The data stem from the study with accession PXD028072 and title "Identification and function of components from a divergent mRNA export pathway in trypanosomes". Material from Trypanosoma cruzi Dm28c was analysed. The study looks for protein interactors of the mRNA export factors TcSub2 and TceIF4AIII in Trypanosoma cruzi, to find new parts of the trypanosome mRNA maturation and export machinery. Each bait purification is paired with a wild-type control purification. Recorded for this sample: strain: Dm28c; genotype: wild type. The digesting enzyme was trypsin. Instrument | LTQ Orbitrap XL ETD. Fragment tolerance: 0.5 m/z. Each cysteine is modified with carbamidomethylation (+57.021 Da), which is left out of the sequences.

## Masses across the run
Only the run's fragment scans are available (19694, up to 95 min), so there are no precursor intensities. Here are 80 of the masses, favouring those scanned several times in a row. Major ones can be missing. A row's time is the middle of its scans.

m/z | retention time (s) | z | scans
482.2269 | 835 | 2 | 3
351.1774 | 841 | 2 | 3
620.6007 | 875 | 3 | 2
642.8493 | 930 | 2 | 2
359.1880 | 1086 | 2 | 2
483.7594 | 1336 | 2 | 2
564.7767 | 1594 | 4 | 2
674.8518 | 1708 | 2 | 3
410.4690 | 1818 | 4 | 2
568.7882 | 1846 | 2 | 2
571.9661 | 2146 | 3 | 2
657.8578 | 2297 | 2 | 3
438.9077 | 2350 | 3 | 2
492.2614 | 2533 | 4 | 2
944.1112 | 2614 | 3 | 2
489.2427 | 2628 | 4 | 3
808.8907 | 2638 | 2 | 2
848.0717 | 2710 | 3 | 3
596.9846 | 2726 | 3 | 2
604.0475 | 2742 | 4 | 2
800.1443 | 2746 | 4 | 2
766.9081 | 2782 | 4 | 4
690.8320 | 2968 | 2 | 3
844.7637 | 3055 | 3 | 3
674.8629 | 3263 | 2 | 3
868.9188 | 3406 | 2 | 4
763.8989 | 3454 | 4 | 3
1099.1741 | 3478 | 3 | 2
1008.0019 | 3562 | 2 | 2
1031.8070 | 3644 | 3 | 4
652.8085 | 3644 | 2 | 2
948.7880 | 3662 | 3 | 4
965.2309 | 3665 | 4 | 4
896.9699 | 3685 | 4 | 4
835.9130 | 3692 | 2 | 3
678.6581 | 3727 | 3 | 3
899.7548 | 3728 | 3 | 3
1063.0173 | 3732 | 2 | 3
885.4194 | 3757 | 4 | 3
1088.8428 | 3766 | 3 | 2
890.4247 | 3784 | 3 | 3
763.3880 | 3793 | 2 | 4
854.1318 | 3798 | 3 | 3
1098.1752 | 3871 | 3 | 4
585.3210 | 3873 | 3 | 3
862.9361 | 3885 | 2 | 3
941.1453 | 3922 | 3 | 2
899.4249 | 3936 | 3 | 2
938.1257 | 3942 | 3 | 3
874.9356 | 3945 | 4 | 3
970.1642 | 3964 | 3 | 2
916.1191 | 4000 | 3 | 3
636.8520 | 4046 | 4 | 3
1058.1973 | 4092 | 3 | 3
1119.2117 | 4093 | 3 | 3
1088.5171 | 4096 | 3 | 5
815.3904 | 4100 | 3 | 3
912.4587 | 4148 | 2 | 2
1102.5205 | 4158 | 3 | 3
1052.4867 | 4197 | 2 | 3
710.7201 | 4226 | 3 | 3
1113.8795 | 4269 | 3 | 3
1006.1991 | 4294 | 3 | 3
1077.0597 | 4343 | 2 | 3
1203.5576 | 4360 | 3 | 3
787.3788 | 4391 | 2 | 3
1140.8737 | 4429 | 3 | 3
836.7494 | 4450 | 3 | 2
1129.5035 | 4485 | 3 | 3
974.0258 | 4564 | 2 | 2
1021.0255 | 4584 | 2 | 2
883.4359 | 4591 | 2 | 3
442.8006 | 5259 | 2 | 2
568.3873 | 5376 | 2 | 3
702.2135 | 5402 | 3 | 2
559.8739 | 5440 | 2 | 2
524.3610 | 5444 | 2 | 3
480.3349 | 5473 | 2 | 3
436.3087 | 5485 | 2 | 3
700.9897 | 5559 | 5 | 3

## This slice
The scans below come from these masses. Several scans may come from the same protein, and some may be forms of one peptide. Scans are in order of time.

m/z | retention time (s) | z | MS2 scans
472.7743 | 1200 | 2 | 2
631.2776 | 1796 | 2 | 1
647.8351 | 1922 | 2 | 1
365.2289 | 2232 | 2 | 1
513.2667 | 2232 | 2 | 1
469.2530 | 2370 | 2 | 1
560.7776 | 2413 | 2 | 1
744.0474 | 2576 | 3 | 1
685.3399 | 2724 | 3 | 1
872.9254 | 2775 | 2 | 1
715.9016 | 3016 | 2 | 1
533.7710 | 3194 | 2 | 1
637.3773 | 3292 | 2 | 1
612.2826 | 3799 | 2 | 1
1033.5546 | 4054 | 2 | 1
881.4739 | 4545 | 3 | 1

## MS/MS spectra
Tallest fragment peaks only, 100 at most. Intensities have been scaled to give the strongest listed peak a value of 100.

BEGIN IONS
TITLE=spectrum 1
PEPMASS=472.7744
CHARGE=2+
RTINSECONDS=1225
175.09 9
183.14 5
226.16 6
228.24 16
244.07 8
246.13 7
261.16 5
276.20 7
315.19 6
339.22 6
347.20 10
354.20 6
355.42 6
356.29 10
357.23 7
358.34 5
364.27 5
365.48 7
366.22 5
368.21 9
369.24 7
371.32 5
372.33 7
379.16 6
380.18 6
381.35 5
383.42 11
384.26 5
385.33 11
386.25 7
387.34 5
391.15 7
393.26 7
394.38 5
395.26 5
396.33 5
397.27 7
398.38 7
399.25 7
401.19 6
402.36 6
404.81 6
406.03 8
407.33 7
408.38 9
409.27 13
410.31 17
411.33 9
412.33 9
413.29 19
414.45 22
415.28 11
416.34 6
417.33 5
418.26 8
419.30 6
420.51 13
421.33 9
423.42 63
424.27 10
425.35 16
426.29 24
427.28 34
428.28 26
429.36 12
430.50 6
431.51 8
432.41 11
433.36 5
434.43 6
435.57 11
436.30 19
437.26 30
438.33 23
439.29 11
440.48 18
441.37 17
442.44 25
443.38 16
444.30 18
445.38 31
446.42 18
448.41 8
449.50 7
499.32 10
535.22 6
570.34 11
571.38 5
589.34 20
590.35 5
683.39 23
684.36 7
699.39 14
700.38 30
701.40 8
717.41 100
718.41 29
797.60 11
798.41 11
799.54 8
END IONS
Labelled peaks: 276.20 [y2] | 347.20 [y3] | 589.34 [y5] | 717.41 [y6] | 423.42 [y7 2+] | 228.24 [b2] | 356.29 [b3] | 798.41 [b7] | 339.22 [b3-NH3] | 590.35 [y5 13C] | 718.41 [y6 13C]
Putative peptide: VKQELAEK, secure, 99%
Source protein: Kinesin (TCDM_12876, V5AK68)

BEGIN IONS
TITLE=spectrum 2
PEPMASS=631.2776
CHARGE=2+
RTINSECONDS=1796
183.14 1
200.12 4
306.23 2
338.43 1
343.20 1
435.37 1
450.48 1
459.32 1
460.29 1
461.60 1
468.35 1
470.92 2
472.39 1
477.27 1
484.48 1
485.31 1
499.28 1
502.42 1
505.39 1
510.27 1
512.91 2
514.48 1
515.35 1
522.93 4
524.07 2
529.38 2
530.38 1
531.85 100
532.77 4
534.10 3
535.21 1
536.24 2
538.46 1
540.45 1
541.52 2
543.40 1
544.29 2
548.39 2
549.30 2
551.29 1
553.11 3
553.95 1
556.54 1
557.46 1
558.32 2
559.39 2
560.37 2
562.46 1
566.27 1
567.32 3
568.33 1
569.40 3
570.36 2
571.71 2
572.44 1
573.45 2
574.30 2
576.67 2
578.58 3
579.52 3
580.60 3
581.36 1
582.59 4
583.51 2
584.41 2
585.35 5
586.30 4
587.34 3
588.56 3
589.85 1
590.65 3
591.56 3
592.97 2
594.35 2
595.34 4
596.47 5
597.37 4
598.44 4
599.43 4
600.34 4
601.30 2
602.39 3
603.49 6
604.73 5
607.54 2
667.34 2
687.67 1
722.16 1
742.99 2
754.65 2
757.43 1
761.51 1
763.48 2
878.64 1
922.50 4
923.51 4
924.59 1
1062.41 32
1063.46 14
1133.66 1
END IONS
Labelled peaks: 534.10 [y4] | 1062.41 [y9] | 531.85 [y9 2+] | 200.12 [b2] | 595.34 [b6-H2O] | 535.21 [y4 13C] | 1063.46 [y9 13C]
Putative peptide: AQPSDNDVEMR, secure, 99%
Source protein: Kinesin (TCDM_12876, V5AK68)

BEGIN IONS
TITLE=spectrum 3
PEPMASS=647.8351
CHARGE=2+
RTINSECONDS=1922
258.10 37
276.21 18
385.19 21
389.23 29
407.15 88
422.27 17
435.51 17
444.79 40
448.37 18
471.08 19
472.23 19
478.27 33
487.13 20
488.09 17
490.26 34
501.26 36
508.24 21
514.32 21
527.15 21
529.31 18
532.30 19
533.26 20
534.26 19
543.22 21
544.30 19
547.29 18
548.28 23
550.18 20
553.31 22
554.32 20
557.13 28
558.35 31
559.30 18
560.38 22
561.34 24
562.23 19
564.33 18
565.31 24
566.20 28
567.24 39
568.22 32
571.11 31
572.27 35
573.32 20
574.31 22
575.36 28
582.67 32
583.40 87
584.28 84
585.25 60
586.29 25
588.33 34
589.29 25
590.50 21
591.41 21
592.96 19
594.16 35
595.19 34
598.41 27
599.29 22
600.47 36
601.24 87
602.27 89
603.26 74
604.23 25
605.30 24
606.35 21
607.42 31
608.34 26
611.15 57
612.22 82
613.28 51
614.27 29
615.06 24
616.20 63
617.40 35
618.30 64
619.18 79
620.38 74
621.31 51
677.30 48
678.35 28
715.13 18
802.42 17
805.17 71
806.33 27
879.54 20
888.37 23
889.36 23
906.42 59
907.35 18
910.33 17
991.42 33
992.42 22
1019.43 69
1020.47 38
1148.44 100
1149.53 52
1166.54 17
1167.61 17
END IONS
Labelled peaks: 276.21 [y2] | 389.23 [y3] | 490.26 [y4] | 618.30 [y5] | 910.33 [y7] | 591.41 [y9 2+] | 385.19 [b3] | 548.28 [b4] | 677.30 [b5] | 906.42 [b7] | 1019.43 [b8] | 1148.44 [b9] | 888.37 [b7-H2O] | 889.36 [b7-NH3] | 678.35 [b5 13C] | 907.35 [b7 13C] | 1020.47 [b8 13C] | 1149.53 [b9 13C]
Putative peptide: IRDYEQTLEK, secure, 99%
Source protein: Kinesin (TCDM_12876, V5AK68)

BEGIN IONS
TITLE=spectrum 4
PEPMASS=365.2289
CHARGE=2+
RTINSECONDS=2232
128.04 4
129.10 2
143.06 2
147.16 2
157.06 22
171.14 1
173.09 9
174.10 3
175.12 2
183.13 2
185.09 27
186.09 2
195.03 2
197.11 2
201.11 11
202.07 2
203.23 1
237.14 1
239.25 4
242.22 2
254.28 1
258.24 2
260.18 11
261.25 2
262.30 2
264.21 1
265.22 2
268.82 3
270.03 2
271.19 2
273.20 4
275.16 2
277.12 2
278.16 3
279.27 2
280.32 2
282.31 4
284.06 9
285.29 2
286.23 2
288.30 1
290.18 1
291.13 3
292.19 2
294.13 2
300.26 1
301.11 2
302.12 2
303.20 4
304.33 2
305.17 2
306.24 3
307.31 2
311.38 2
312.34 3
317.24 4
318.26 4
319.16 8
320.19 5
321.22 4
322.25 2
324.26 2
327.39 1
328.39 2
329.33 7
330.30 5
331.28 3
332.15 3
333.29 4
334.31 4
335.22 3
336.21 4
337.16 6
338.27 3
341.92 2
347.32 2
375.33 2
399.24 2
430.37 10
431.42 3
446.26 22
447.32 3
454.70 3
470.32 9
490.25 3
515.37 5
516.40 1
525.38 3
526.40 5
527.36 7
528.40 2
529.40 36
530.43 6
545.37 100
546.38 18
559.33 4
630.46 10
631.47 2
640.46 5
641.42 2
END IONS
Labelled peaks: 260.18 [y2] | 446.26 [y4] | 545.37 [y5] | 185.09 [b2] | 284.06 [b3] | 470.32 [b5] | 527.36 [y5-H2O] | 157.06 [a2] | 447.32 [y4 13C] | 528.40 [y5-H2O 13C] | 546.38 [y5 13C]
Putative peptide: ALVADIK, probable, 90%
Source protein: Kinesin (TCDM_12876, V5AK68)

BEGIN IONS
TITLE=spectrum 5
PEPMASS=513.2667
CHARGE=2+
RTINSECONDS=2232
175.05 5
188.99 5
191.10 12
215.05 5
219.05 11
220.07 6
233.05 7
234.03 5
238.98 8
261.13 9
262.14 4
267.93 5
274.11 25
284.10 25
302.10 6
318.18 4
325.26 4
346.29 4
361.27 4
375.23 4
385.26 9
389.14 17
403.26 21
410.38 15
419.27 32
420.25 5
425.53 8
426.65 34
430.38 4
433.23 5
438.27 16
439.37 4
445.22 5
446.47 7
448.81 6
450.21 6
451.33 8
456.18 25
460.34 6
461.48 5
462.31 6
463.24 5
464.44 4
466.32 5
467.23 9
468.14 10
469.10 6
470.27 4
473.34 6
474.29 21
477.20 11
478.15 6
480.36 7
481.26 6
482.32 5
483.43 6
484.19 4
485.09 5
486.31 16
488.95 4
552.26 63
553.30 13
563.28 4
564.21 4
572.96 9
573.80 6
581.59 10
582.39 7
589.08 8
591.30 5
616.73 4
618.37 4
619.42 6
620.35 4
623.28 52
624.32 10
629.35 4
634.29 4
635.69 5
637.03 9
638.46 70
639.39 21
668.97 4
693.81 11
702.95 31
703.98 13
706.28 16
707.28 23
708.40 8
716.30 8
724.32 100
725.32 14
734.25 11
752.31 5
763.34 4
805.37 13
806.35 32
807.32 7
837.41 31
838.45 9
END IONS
Labelled peaks: 175.05 [y1] | 389.14 [y3] | 552.26 [y4] | 623.28 [y5] | 724.32 [y6] | 837.41 [y7] | 419.27 [y7 2+] | 188.99 [b2] | 302.10 [b3] | 403.26 [b4] | 474.29 [b5] | 752.31 [b7] | 706.28 [y6-H2O] | 707.28 [y6-NH3] | 284.10 [b3-H2O] | 385.26 [b4-H2O] | 456.18 [b5-H2O] | 734.25 [b7-H2O] | 274.11 [y2 or a3] | 553.30 [y4 13C] | 624.32 [y5 13C] | 708.40 [y6-NH3 13C] | 725.32 [y6 13C] | 838.45 [y7 13C]
Putative peptide: STITAYDVR, secure, 99%
Source protein: Kinesin (TCDM_12876, V5AK68)

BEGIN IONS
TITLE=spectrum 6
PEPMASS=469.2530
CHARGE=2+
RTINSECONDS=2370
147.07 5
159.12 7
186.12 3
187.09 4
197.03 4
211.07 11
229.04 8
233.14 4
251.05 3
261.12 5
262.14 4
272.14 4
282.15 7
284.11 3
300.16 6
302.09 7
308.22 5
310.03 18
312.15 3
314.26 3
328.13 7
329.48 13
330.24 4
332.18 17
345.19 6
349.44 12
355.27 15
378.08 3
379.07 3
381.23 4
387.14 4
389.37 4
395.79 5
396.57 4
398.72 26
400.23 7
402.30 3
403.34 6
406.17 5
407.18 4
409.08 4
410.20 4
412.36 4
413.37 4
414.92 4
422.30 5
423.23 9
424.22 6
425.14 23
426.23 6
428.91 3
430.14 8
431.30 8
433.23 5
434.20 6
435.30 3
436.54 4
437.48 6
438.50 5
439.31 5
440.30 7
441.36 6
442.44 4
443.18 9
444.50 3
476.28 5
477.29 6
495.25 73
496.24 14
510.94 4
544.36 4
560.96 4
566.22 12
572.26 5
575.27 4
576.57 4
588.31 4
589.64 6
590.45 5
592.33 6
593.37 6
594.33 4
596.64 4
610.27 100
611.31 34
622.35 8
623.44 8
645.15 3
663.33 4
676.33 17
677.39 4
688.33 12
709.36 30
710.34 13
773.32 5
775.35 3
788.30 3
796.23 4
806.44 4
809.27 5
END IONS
Labelled peaks: 147.07 [y1] | 332.18 [y3] | 709.36 [y6] | 355.27 [y6 2+] | 229.04 [b2] | 663.33 [b6] | 211.07 [b2-H2O] | 773.32 [b7-H2O] | 710.34 [y6 13C]
Putative peptide: LDDYVGKK, probable, 90%
Source protein: a variant or close relative of Kinesin (TCDM_12876, V5AK68)

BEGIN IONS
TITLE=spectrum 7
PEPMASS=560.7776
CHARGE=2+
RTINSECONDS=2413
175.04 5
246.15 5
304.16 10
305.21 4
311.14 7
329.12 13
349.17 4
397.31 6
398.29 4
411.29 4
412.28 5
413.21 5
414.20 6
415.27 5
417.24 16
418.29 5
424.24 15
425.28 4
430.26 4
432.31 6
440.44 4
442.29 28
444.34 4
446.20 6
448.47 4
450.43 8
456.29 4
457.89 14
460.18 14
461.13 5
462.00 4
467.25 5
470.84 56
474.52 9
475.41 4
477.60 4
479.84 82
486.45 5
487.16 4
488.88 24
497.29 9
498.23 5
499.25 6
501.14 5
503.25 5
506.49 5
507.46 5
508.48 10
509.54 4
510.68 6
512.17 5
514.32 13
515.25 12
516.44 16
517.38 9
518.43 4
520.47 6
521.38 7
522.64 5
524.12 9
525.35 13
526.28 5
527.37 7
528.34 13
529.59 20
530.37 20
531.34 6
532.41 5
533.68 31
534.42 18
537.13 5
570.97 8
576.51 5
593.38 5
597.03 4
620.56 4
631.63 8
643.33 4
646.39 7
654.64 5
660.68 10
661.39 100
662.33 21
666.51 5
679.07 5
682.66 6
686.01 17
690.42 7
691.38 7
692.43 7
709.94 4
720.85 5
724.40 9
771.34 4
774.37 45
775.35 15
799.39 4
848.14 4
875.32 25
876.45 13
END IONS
Labelled peaks: 175.04 [y1] | 304.16 [y2] | 417.24 [y3] | 661.39 [y5] | 774.37 [y6] | 875.32 [y7] | 488.88 [y8 2+] | 246.15 [b3] | 460.18 [b5] | 643.33 [y5-H2O] | 479.84 [y8-H2O 2+] | 329.12 [b4-H2O] | 442.29 [b5-H2O] | 799.39 [b8-H2O] | 418.29 [y3 13C] | 461.13 [b5 13C] | 662.33 [y5 13C] | 775.35 [y6 13C] | 876.45 [y7 13C]
Putative peptide: SGTTLDELER, probable, 95%
Source protein: Kinesin (TCDM_12876, V5AK68)

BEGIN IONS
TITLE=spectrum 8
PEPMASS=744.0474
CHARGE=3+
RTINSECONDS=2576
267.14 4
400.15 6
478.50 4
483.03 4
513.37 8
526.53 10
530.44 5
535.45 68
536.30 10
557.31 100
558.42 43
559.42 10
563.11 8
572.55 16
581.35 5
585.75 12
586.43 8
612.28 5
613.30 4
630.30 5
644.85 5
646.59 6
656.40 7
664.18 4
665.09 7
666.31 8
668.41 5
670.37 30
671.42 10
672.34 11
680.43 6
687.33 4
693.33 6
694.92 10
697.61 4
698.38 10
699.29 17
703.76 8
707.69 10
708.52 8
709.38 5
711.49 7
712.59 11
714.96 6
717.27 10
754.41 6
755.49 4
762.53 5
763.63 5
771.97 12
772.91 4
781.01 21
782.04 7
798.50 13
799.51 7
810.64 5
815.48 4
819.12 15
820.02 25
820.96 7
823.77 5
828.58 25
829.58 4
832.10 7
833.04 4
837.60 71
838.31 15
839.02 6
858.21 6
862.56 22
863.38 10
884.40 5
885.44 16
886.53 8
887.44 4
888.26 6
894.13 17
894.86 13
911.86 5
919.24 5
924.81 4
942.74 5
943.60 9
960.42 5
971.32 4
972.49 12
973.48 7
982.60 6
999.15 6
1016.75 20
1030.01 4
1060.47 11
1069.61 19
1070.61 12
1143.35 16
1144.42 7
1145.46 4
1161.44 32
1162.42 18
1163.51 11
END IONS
Labelled peaks: 557.31 [y5] | 670.37 [y6] | 798.50 [y7] | 885.44 [y8] | 972.49 [y9] | 1069.61 [y10] | 535.45 [y10 2+] | 585.75 [y11 2+] | 1016.75 [y18 2+] | 1060.47 [b9] | 1161.44 [b10] | 581.35 [b10 2+] | 717.27 [b13 2+] | 781.01 [b14 2+] | 837.60 [b15 2+] | 771.97 [b14-H2O 2+] | 828.58 [b15-H2O 2+] | 558.42 [y5 13C] | 671.42 [y6 13C] | 799.51 [y7 13C] | 886.53 [y8 13C] | 973.48 [y9 13C] | 1070.61 [y10 13C] | 1162.42 [b10 13C]
Putative peptide: VVFCSHQTTTPSSQLPATIR, secure, 99%
Source protein: Kinesin (TCDM_12876, V5AK68)

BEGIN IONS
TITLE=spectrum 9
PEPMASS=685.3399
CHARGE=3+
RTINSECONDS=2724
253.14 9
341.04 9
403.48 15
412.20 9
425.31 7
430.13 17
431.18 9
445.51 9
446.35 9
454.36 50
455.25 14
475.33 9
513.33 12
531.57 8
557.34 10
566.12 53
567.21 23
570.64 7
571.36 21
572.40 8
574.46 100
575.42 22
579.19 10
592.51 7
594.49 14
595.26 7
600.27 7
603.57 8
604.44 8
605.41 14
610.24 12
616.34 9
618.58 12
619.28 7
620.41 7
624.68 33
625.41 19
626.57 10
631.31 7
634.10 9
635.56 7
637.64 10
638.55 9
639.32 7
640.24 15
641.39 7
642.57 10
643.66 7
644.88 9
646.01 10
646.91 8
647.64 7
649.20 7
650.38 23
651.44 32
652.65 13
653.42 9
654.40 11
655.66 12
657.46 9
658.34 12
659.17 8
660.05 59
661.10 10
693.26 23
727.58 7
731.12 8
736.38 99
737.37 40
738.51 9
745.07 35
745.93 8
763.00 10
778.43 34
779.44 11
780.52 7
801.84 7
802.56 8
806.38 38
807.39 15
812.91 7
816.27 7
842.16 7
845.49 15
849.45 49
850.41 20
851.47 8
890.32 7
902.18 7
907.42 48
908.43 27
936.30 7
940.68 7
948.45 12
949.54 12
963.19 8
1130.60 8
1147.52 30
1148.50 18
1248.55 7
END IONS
Labelled peaks: 566.12 [y4] | 736.38 [y6] | 849.45 [y7] | 425.31 [y7 2+] | 1147.52 [y10] | 574.46 [y10 2+] | 1248.55 [y11] | 624.68 [y11 2+] | 802.56 [y14 2+] | 253.14 [b2] | 579.19 [b5] | 693.26 [b6] | 806.38 [b7] | 907.42 [b8] | 454.36 [b8 2+] | 660.05 [b12 2+] | 745.07 [b14 2+] | 801.84 [b15 2+] | 940.68 [b17 2+] | 1130.60 [y10-NH3] | 890.32 [b8-NH3] | 567.21 [y4 13C] | 737.37 [y6 13C] | 807.39 [b7 13C] | 850.41 [y7 13C] | 908.43 [b8 13C] | 1148.50 [y10 13C]
Putative peptide: HDPTQNITPSNLGINNYR, secure, 99%
Source protein: Kinesin (TCDM_12876, V5AK68)

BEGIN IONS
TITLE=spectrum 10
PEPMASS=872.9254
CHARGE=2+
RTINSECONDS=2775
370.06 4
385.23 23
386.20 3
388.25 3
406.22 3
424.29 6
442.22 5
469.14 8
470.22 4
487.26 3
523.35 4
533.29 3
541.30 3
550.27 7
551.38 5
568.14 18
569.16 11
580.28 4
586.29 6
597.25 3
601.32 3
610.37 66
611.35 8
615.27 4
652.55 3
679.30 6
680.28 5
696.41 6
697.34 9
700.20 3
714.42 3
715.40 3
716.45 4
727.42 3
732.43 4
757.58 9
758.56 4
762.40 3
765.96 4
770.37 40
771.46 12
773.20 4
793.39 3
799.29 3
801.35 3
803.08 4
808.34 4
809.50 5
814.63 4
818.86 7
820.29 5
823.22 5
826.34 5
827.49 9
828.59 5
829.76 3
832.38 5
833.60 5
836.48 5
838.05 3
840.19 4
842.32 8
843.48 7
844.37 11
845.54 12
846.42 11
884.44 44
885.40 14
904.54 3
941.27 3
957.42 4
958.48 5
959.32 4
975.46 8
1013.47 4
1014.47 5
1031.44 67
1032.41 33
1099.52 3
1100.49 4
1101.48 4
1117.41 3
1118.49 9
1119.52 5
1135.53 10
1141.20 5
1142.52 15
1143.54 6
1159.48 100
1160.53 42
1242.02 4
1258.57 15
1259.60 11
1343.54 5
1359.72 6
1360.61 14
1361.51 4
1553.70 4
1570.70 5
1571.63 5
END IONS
Labelled peaks: 385.23 [y3] | 610.37 [y5] | 770.37 [y6] | 884.44 [y7] | 1031.44 [y8] | 1159.48 [y9] | 580.28 [y9 2+] | 1258.57 [y10] | 1359.72 [y11] | 487.26 [b5] | 586.29 [b6] | 714.42 [b7] | 975.46 [b9] | 1135.53 [b10] | 1360.61 [b12] | 1570.70 [b14] | 1013.47 [y8-H2O] | 1014.47 [y8-NH3] | 1142.52 [y9-NH3] | 469.14 [b5-H2O] | 568.14 [b6-H2O] | 697.34 [b7-NH3] | 844.37 [b8-NH3] | 957.42 [b9-H2O] | 958.48 [b9-NH3] | 1117.41 [b10-H2O] | 1118.49 [b10-NH3] | 1343.54 [b12-NH3] | 1553.70 [b14-NH3] | 611.35 [y5 13C] | 771.46 [y6 13C] | 885.40 [y7 13C] | 1032.41 [y8 13C] | 1119.52 [b10-NH3 13C] | 1143.54 [y9-NH3 13C] | 1160.53 [y9 13C] | 1259.60 [y10 13C] | 1361.51 [b12 13C] | 1571.63 [b14 13C]
Putative peptide: VDGNTVQFNCPQPLR, secure, 99%
Source protein: Kinesin (TCDM_12876, V5AK68)

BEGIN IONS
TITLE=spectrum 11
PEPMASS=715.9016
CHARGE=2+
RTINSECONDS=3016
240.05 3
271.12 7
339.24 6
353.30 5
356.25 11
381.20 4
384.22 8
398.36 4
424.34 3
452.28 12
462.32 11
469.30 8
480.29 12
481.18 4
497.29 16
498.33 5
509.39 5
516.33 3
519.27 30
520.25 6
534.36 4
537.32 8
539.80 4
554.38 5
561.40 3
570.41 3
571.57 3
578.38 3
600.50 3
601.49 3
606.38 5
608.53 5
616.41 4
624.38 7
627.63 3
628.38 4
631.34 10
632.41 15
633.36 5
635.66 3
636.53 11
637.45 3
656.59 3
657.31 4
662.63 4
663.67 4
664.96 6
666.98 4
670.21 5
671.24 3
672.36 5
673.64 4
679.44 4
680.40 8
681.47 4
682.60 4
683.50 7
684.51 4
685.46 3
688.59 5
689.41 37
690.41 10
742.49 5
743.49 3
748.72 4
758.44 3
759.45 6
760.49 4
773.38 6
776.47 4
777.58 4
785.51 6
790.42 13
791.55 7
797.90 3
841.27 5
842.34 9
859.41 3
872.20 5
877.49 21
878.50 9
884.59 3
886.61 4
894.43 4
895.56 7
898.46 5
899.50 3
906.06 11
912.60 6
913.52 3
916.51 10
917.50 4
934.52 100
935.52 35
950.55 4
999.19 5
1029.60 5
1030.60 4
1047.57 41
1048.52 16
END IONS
Labelled peaks: 462.32 [y4] | 519.27 [y5] | 632.41 [y6] | 689.41 [y7] | 790.42 [y8] | 877.49 [y9] | 934.52 [y10] | 1047.57 [y11] | 271.12 [b3] | 384.22 [b4] | 497.29 [b5] | 554.38 [b6] | 742.49 [b8] | 912.60 [b10] | 672.36 [y7-NH3] | 773.38 [y8-NH3] | 916.51 [y10-H2O] | 1029.60 [y11-H2O] | 480.29 [b5-NH3] | 537.32 [b6-NH3] | 624.38 [b7-NH3] | 895.56 [b10-NH3] | 356.25 [a4] | 469.30 [a5] | 481.18 [b5-NH3 13C] | 498.33 [b5 13C] | 520.25 [y5 13C] | 633.36 [y6 13C] | 690.41 [y7 13C] | 791.55 [y8 13C] | 878.50 [y9 13C] | 913.52 [b10 13C] | 935.52 [y10 13C] | 1048.52 [y11 13C]
Putative peptide: VGNILGSTGIGSVTR, secure, 99%
Source protein: Kinesin (TCDM_12876, V5AK68)

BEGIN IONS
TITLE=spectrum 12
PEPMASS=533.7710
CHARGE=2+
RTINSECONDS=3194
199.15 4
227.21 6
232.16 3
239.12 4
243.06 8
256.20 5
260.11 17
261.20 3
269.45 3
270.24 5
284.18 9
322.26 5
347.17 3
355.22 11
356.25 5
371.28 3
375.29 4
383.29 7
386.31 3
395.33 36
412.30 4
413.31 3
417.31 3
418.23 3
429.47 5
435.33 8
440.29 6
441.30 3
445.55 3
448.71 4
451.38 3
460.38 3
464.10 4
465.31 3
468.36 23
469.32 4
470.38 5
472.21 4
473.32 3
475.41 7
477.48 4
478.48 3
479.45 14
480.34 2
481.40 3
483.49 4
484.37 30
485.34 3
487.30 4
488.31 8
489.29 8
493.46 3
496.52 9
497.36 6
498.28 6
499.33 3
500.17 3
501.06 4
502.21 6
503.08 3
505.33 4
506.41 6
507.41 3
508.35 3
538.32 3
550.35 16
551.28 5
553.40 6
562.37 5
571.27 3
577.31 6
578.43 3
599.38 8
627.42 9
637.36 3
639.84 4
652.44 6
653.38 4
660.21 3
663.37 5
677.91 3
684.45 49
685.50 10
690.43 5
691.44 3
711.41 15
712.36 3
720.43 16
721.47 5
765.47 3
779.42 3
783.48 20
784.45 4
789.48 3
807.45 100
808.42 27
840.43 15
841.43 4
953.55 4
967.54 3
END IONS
Labelled peaks: 322.26 [y2] | 435.33 [y3] | 550.35 [y4] | 663.37 [y5] | 720.43 [y6] | 807.45 [y7] | 967.54 [y8] | 484.37 [y8 2+] | 260.11 [b2] | 347.17 [b3] | 417.31 [y3-H2O] | 418.23 [y3-NH3] | 789.48 [y7-H2O] | 395.33 [y7-H2O 2+] | 243.06 [b2-NH3] | 232.16 [a2] | 551.28 [y4 13C] | 721.47 [y6 13C] | 808.42 [y7 13C]
Putative peptide: VCSGLDLFR, secure, 99%
Source protein: Kinesin (TCDM_12876, V5AK68)

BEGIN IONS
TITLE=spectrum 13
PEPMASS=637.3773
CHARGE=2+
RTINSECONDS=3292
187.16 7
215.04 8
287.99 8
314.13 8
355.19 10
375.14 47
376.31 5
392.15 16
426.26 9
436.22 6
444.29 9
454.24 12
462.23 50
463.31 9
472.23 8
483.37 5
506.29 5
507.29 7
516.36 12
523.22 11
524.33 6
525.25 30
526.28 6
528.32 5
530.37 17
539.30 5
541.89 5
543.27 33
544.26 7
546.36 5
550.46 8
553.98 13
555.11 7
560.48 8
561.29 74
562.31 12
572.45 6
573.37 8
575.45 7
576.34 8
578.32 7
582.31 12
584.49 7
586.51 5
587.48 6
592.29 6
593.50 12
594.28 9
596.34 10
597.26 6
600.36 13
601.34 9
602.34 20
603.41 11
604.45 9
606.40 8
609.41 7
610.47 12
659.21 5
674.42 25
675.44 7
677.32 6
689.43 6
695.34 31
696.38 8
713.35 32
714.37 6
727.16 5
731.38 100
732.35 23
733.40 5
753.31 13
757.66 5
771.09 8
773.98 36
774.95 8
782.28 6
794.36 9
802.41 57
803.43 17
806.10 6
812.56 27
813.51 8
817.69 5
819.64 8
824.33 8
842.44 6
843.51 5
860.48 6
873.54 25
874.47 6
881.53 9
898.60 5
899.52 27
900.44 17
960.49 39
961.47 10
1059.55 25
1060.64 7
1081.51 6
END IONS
Labelled peaks: 375.14 [y3] | 462.23 [y4] | 561.29 [y5] | 674.42 [y6] | 731.38 [y7] | 802.41 [y8] | 873.54 [y9] | 960.49 [y10] | 1059.55 [y11] | 530.37 [y11 2+] | 215.04 [b2] | 314.13 [b3] | 472.23 [b5] | 543.27 [b6] | 600.36 [b7] | 713.35 [b8] | 812.56 [b9] | 899.52 [b10] | 454.24 [b5-H2O] | 525.25 [b6-H2O] | 582.31 [b7-H2O] | 695.34 [b8-H2O] | 794.36 [b9-H2O] | 881.53 [b10-H2O] | 1081.51 [b12-H2O] | 187.16 [a2] | 444.29 [a5] | 376.31 [y3 13C] | 463.31 [y4 13C] | 526.28 [b6-H2O 13C] | 562.31 [y5 13C] | 675.44 [y6 13C] | 696.38 [b8-H2O 13C] | 732.35 [y7 13C] | 803.43 [y8 13C] | 813.51 [b9 13C] | 874.47 [y9 13C] | 900.44 [b10 13C] | 961.47 [y10 13C] | 1060.64 [y11 13C]
Putative peptide: TLVSAAGIVSSIR, secure, 99%
Source protein: Kinesin (TCDM_12876, V5AK68)

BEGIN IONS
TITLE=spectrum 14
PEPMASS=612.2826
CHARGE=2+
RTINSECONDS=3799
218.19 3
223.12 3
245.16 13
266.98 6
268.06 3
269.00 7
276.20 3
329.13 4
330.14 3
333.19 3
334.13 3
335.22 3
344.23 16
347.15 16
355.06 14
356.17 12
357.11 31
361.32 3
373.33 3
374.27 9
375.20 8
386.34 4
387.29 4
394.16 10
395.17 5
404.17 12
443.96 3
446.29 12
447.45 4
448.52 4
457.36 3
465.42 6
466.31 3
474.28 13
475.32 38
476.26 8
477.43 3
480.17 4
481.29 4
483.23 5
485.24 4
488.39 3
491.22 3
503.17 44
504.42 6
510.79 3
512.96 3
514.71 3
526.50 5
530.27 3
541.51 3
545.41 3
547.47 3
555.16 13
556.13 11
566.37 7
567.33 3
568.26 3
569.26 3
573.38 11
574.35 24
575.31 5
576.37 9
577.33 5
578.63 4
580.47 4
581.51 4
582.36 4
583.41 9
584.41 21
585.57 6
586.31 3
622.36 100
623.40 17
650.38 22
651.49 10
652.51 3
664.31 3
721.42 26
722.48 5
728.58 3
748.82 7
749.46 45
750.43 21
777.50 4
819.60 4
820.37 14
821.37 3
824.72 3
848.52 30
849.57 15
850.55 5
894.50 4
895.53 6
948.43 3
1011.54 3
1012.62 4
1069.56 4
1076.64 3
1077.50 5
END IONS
Labelled peaks: 276.20 [y2] | 404.17 [y3] | 475.32 [y4] | 622.36 [y5] | 721.42 [y6] | 374.27 [b3] | 503.17 [b4] | 749.46 [b6] | 820.37 [b7] | 1077.50 [b9] | 474.28 [y8-H2O 2+] | 357.11 [b3-NH3] | 485.24 [b4-H2O] | 476.26 [y4 13C] | 623.40 [y5 13C] | 722.48 [y6 13C] | 750.43 [b6 13C] | 821.37 [b7 13C]
Putative peptide: [Gln->pyro-Glu]-QFDEVFAQEK, secure, 99%
Source protein: Kinesin (TCDM_12876, V5AK68)

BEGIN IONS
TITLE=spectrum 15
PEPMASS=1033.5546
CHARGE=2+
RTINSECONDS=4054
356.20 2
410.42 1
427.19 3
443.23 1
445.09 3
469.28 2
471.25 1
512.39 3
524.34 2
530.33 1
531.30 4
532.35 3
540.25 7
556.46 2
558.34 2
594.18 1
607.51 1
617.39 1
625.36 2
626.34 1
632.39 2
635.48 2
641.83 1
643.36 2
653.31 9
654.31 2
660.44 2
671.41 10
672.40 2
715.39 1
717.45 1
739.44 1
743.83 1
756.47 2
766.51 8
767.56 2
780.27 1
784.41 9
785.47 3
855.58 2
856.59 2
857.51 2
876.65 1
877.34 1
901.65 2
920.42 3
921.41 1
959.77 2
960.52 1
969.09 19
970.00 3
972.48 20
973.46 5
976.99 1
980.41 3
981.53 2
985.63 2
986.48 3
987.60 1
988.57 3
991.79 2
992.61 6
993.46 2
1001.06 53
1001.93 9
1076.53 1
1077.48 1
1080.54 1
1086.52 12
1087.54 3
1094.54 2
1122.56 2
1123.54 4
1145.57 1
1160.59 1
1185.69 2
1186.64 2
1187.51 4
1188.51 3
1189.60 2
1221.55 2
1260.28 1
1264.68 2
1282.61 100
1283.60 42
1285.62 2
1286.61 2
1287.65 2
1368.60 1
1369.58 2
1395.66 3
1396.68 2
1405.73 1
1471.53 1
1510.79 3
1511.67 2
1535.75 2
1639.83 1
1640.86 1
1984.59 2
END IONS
Labelled peaks: 972.48 [y8] | 1086.52 [y9] | 1282.61 [y11] | 1395.66 [y12] | 1510.79 [y13] | 920.42 [y16 2+] | 427.19 [b4] | 671.41 [b6] | 784.41 [b7] | 980.41 [b9] | 1094.54 [b10] | 653.31 [b6-H2O] | 766.51 [b7-H2O] | 756.47 [a7] | 654.31 [b6-H2O 13C] | 672.40 [b6 13C] | 767.56 [b7-H2O 13C] | 785.47 [b7 13C] | 973.46 [y8 13C] | 981.53 [b9 13C] | 1087.54 [y9 13C] | 1283.60 [y11 13C] | 1396.68 [y12 13C] | 1511.67 [y13 13C]
Putative peptide: LISLEDIPVNPEETDIIR, secure, 99%
Source protein: Kinesin (TCDM_12876, V5AK68)

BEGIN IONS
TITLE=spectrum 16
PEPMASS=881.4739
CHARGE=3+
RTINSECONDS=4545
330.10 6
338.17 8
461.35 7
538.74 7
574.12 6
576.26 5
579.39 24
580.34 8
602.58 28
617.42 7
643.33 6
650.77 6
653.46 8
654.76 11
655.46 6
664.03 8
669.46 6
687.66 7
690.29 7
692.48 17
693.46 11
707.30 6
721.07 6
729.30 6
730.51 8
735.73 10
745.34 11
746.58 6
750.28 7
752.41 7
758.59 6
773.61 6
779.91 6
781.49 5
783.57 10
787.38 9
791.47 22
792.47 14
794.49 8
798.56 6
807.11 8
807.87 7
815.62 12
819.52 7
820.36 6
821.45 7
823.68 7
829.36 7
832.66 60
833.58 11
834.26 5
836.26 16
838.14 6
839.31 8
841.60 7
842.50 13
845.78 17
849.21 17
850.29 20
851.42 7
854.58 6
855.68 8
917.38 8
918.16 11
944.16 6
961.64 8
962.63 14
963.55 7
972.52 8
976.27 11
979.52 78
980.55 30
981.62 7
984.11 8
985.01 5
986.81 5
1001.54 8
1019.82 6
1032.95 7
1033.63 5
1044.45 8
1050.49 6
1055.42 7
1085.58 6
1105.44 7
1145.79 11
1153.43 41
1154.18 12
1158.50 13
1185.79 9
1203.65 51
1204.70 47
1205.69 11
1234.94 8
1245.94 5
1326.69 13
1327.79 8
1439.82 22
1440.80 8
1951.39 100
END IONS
Labelled peaks: 338.17 [y2] | 579.39 [y4] | 692.48 [y5] | 791.47 [y6] | 1203.65 [y10] | 602.58 [y10 2+] | 832.66 [y14 2+] | 1158.50 [y20 2+] | 979.52 [b9] | 1326.69 [b12] | 664.03 [b12 2+] | 1439.82 [b13] | 976.27 [b18 2+] | 1153.43 [b21 2+] | 1234.94 [b22 2+] | 773.61 [y6-H2O] | 1185.79 [y10-H2O] | 961.64 [b9-H2O] | 580.34 [y4 13C] | 792.47 [y6 13C] | 980.55 [b9 13C] | 1204.70 [y10 13C] | 1327.79 [b12 13C] | 1440.80 [b13 13C]
Putative peptide: QPTPELEAIPSYLPDTVVLQLYR, probable, 90%
Source protein: Kinesin (TCDM_12876, V5AK68)

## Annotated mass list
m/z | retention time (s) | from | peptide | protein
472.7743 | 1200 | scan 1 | VKQELAEK | Kinesin (V5AK68)
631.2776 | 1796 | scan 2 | AQPSDNDVEMR | Kinesin (V5AK68)
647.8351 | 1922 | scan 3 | IRDYEQTLEK | Kinesin (V5AK68)
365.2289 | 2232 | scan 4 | ALVADIK | Kinesin (V5AK68)
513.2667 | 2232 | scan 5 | STITAYDVR | Kinesin (V5AK68)
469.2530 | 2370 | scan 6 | LDDYVGKK | a variant or close relative of Kinesin (V5AK68)
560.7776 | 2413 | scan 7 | SGTTLDELER | Kinesin (V5AK68)
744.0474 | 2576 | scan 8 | VVFCSHQTTTPSSQLPATIR | Kinesin (V5AK68)
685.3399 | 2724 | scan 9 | HDPTQNITPSNLGINNYR | Kinesin (V5AK68)
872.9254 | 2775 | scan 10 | VDGNTVQFNCPQPLR | Kinesin (V5AK68)
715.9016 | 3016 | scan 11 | VGNILGSTGIGSVTR | Kinesin (V5AK68)
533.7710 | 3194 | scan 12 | VCSGLDLFR | Kinesin (V5AK68)
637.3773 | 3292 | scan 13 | TLVSAAGIVSSIR | Kinesin (V5AK68)
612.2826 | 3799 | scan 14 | [Gln->pyro-Glu]-QFDEVFAQEK | Kinesin (V5AK68)
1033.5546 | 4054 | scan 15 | LISLEDIPVNPEETDIIR | Kinesin (V5AK68)
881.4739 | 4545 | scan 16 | QPTPELEAIPSYLPDTVVLQLYR | Kinesin (V5AK68)

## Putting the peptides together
- Scans 1, 2, 3, 4, 5, 6, 7, 8, 9, 10, 11, 12, 13, 14, 15 and 16: 16 peptides of Kinesin (TCDM_12876, V5AK68) or of its close relatives.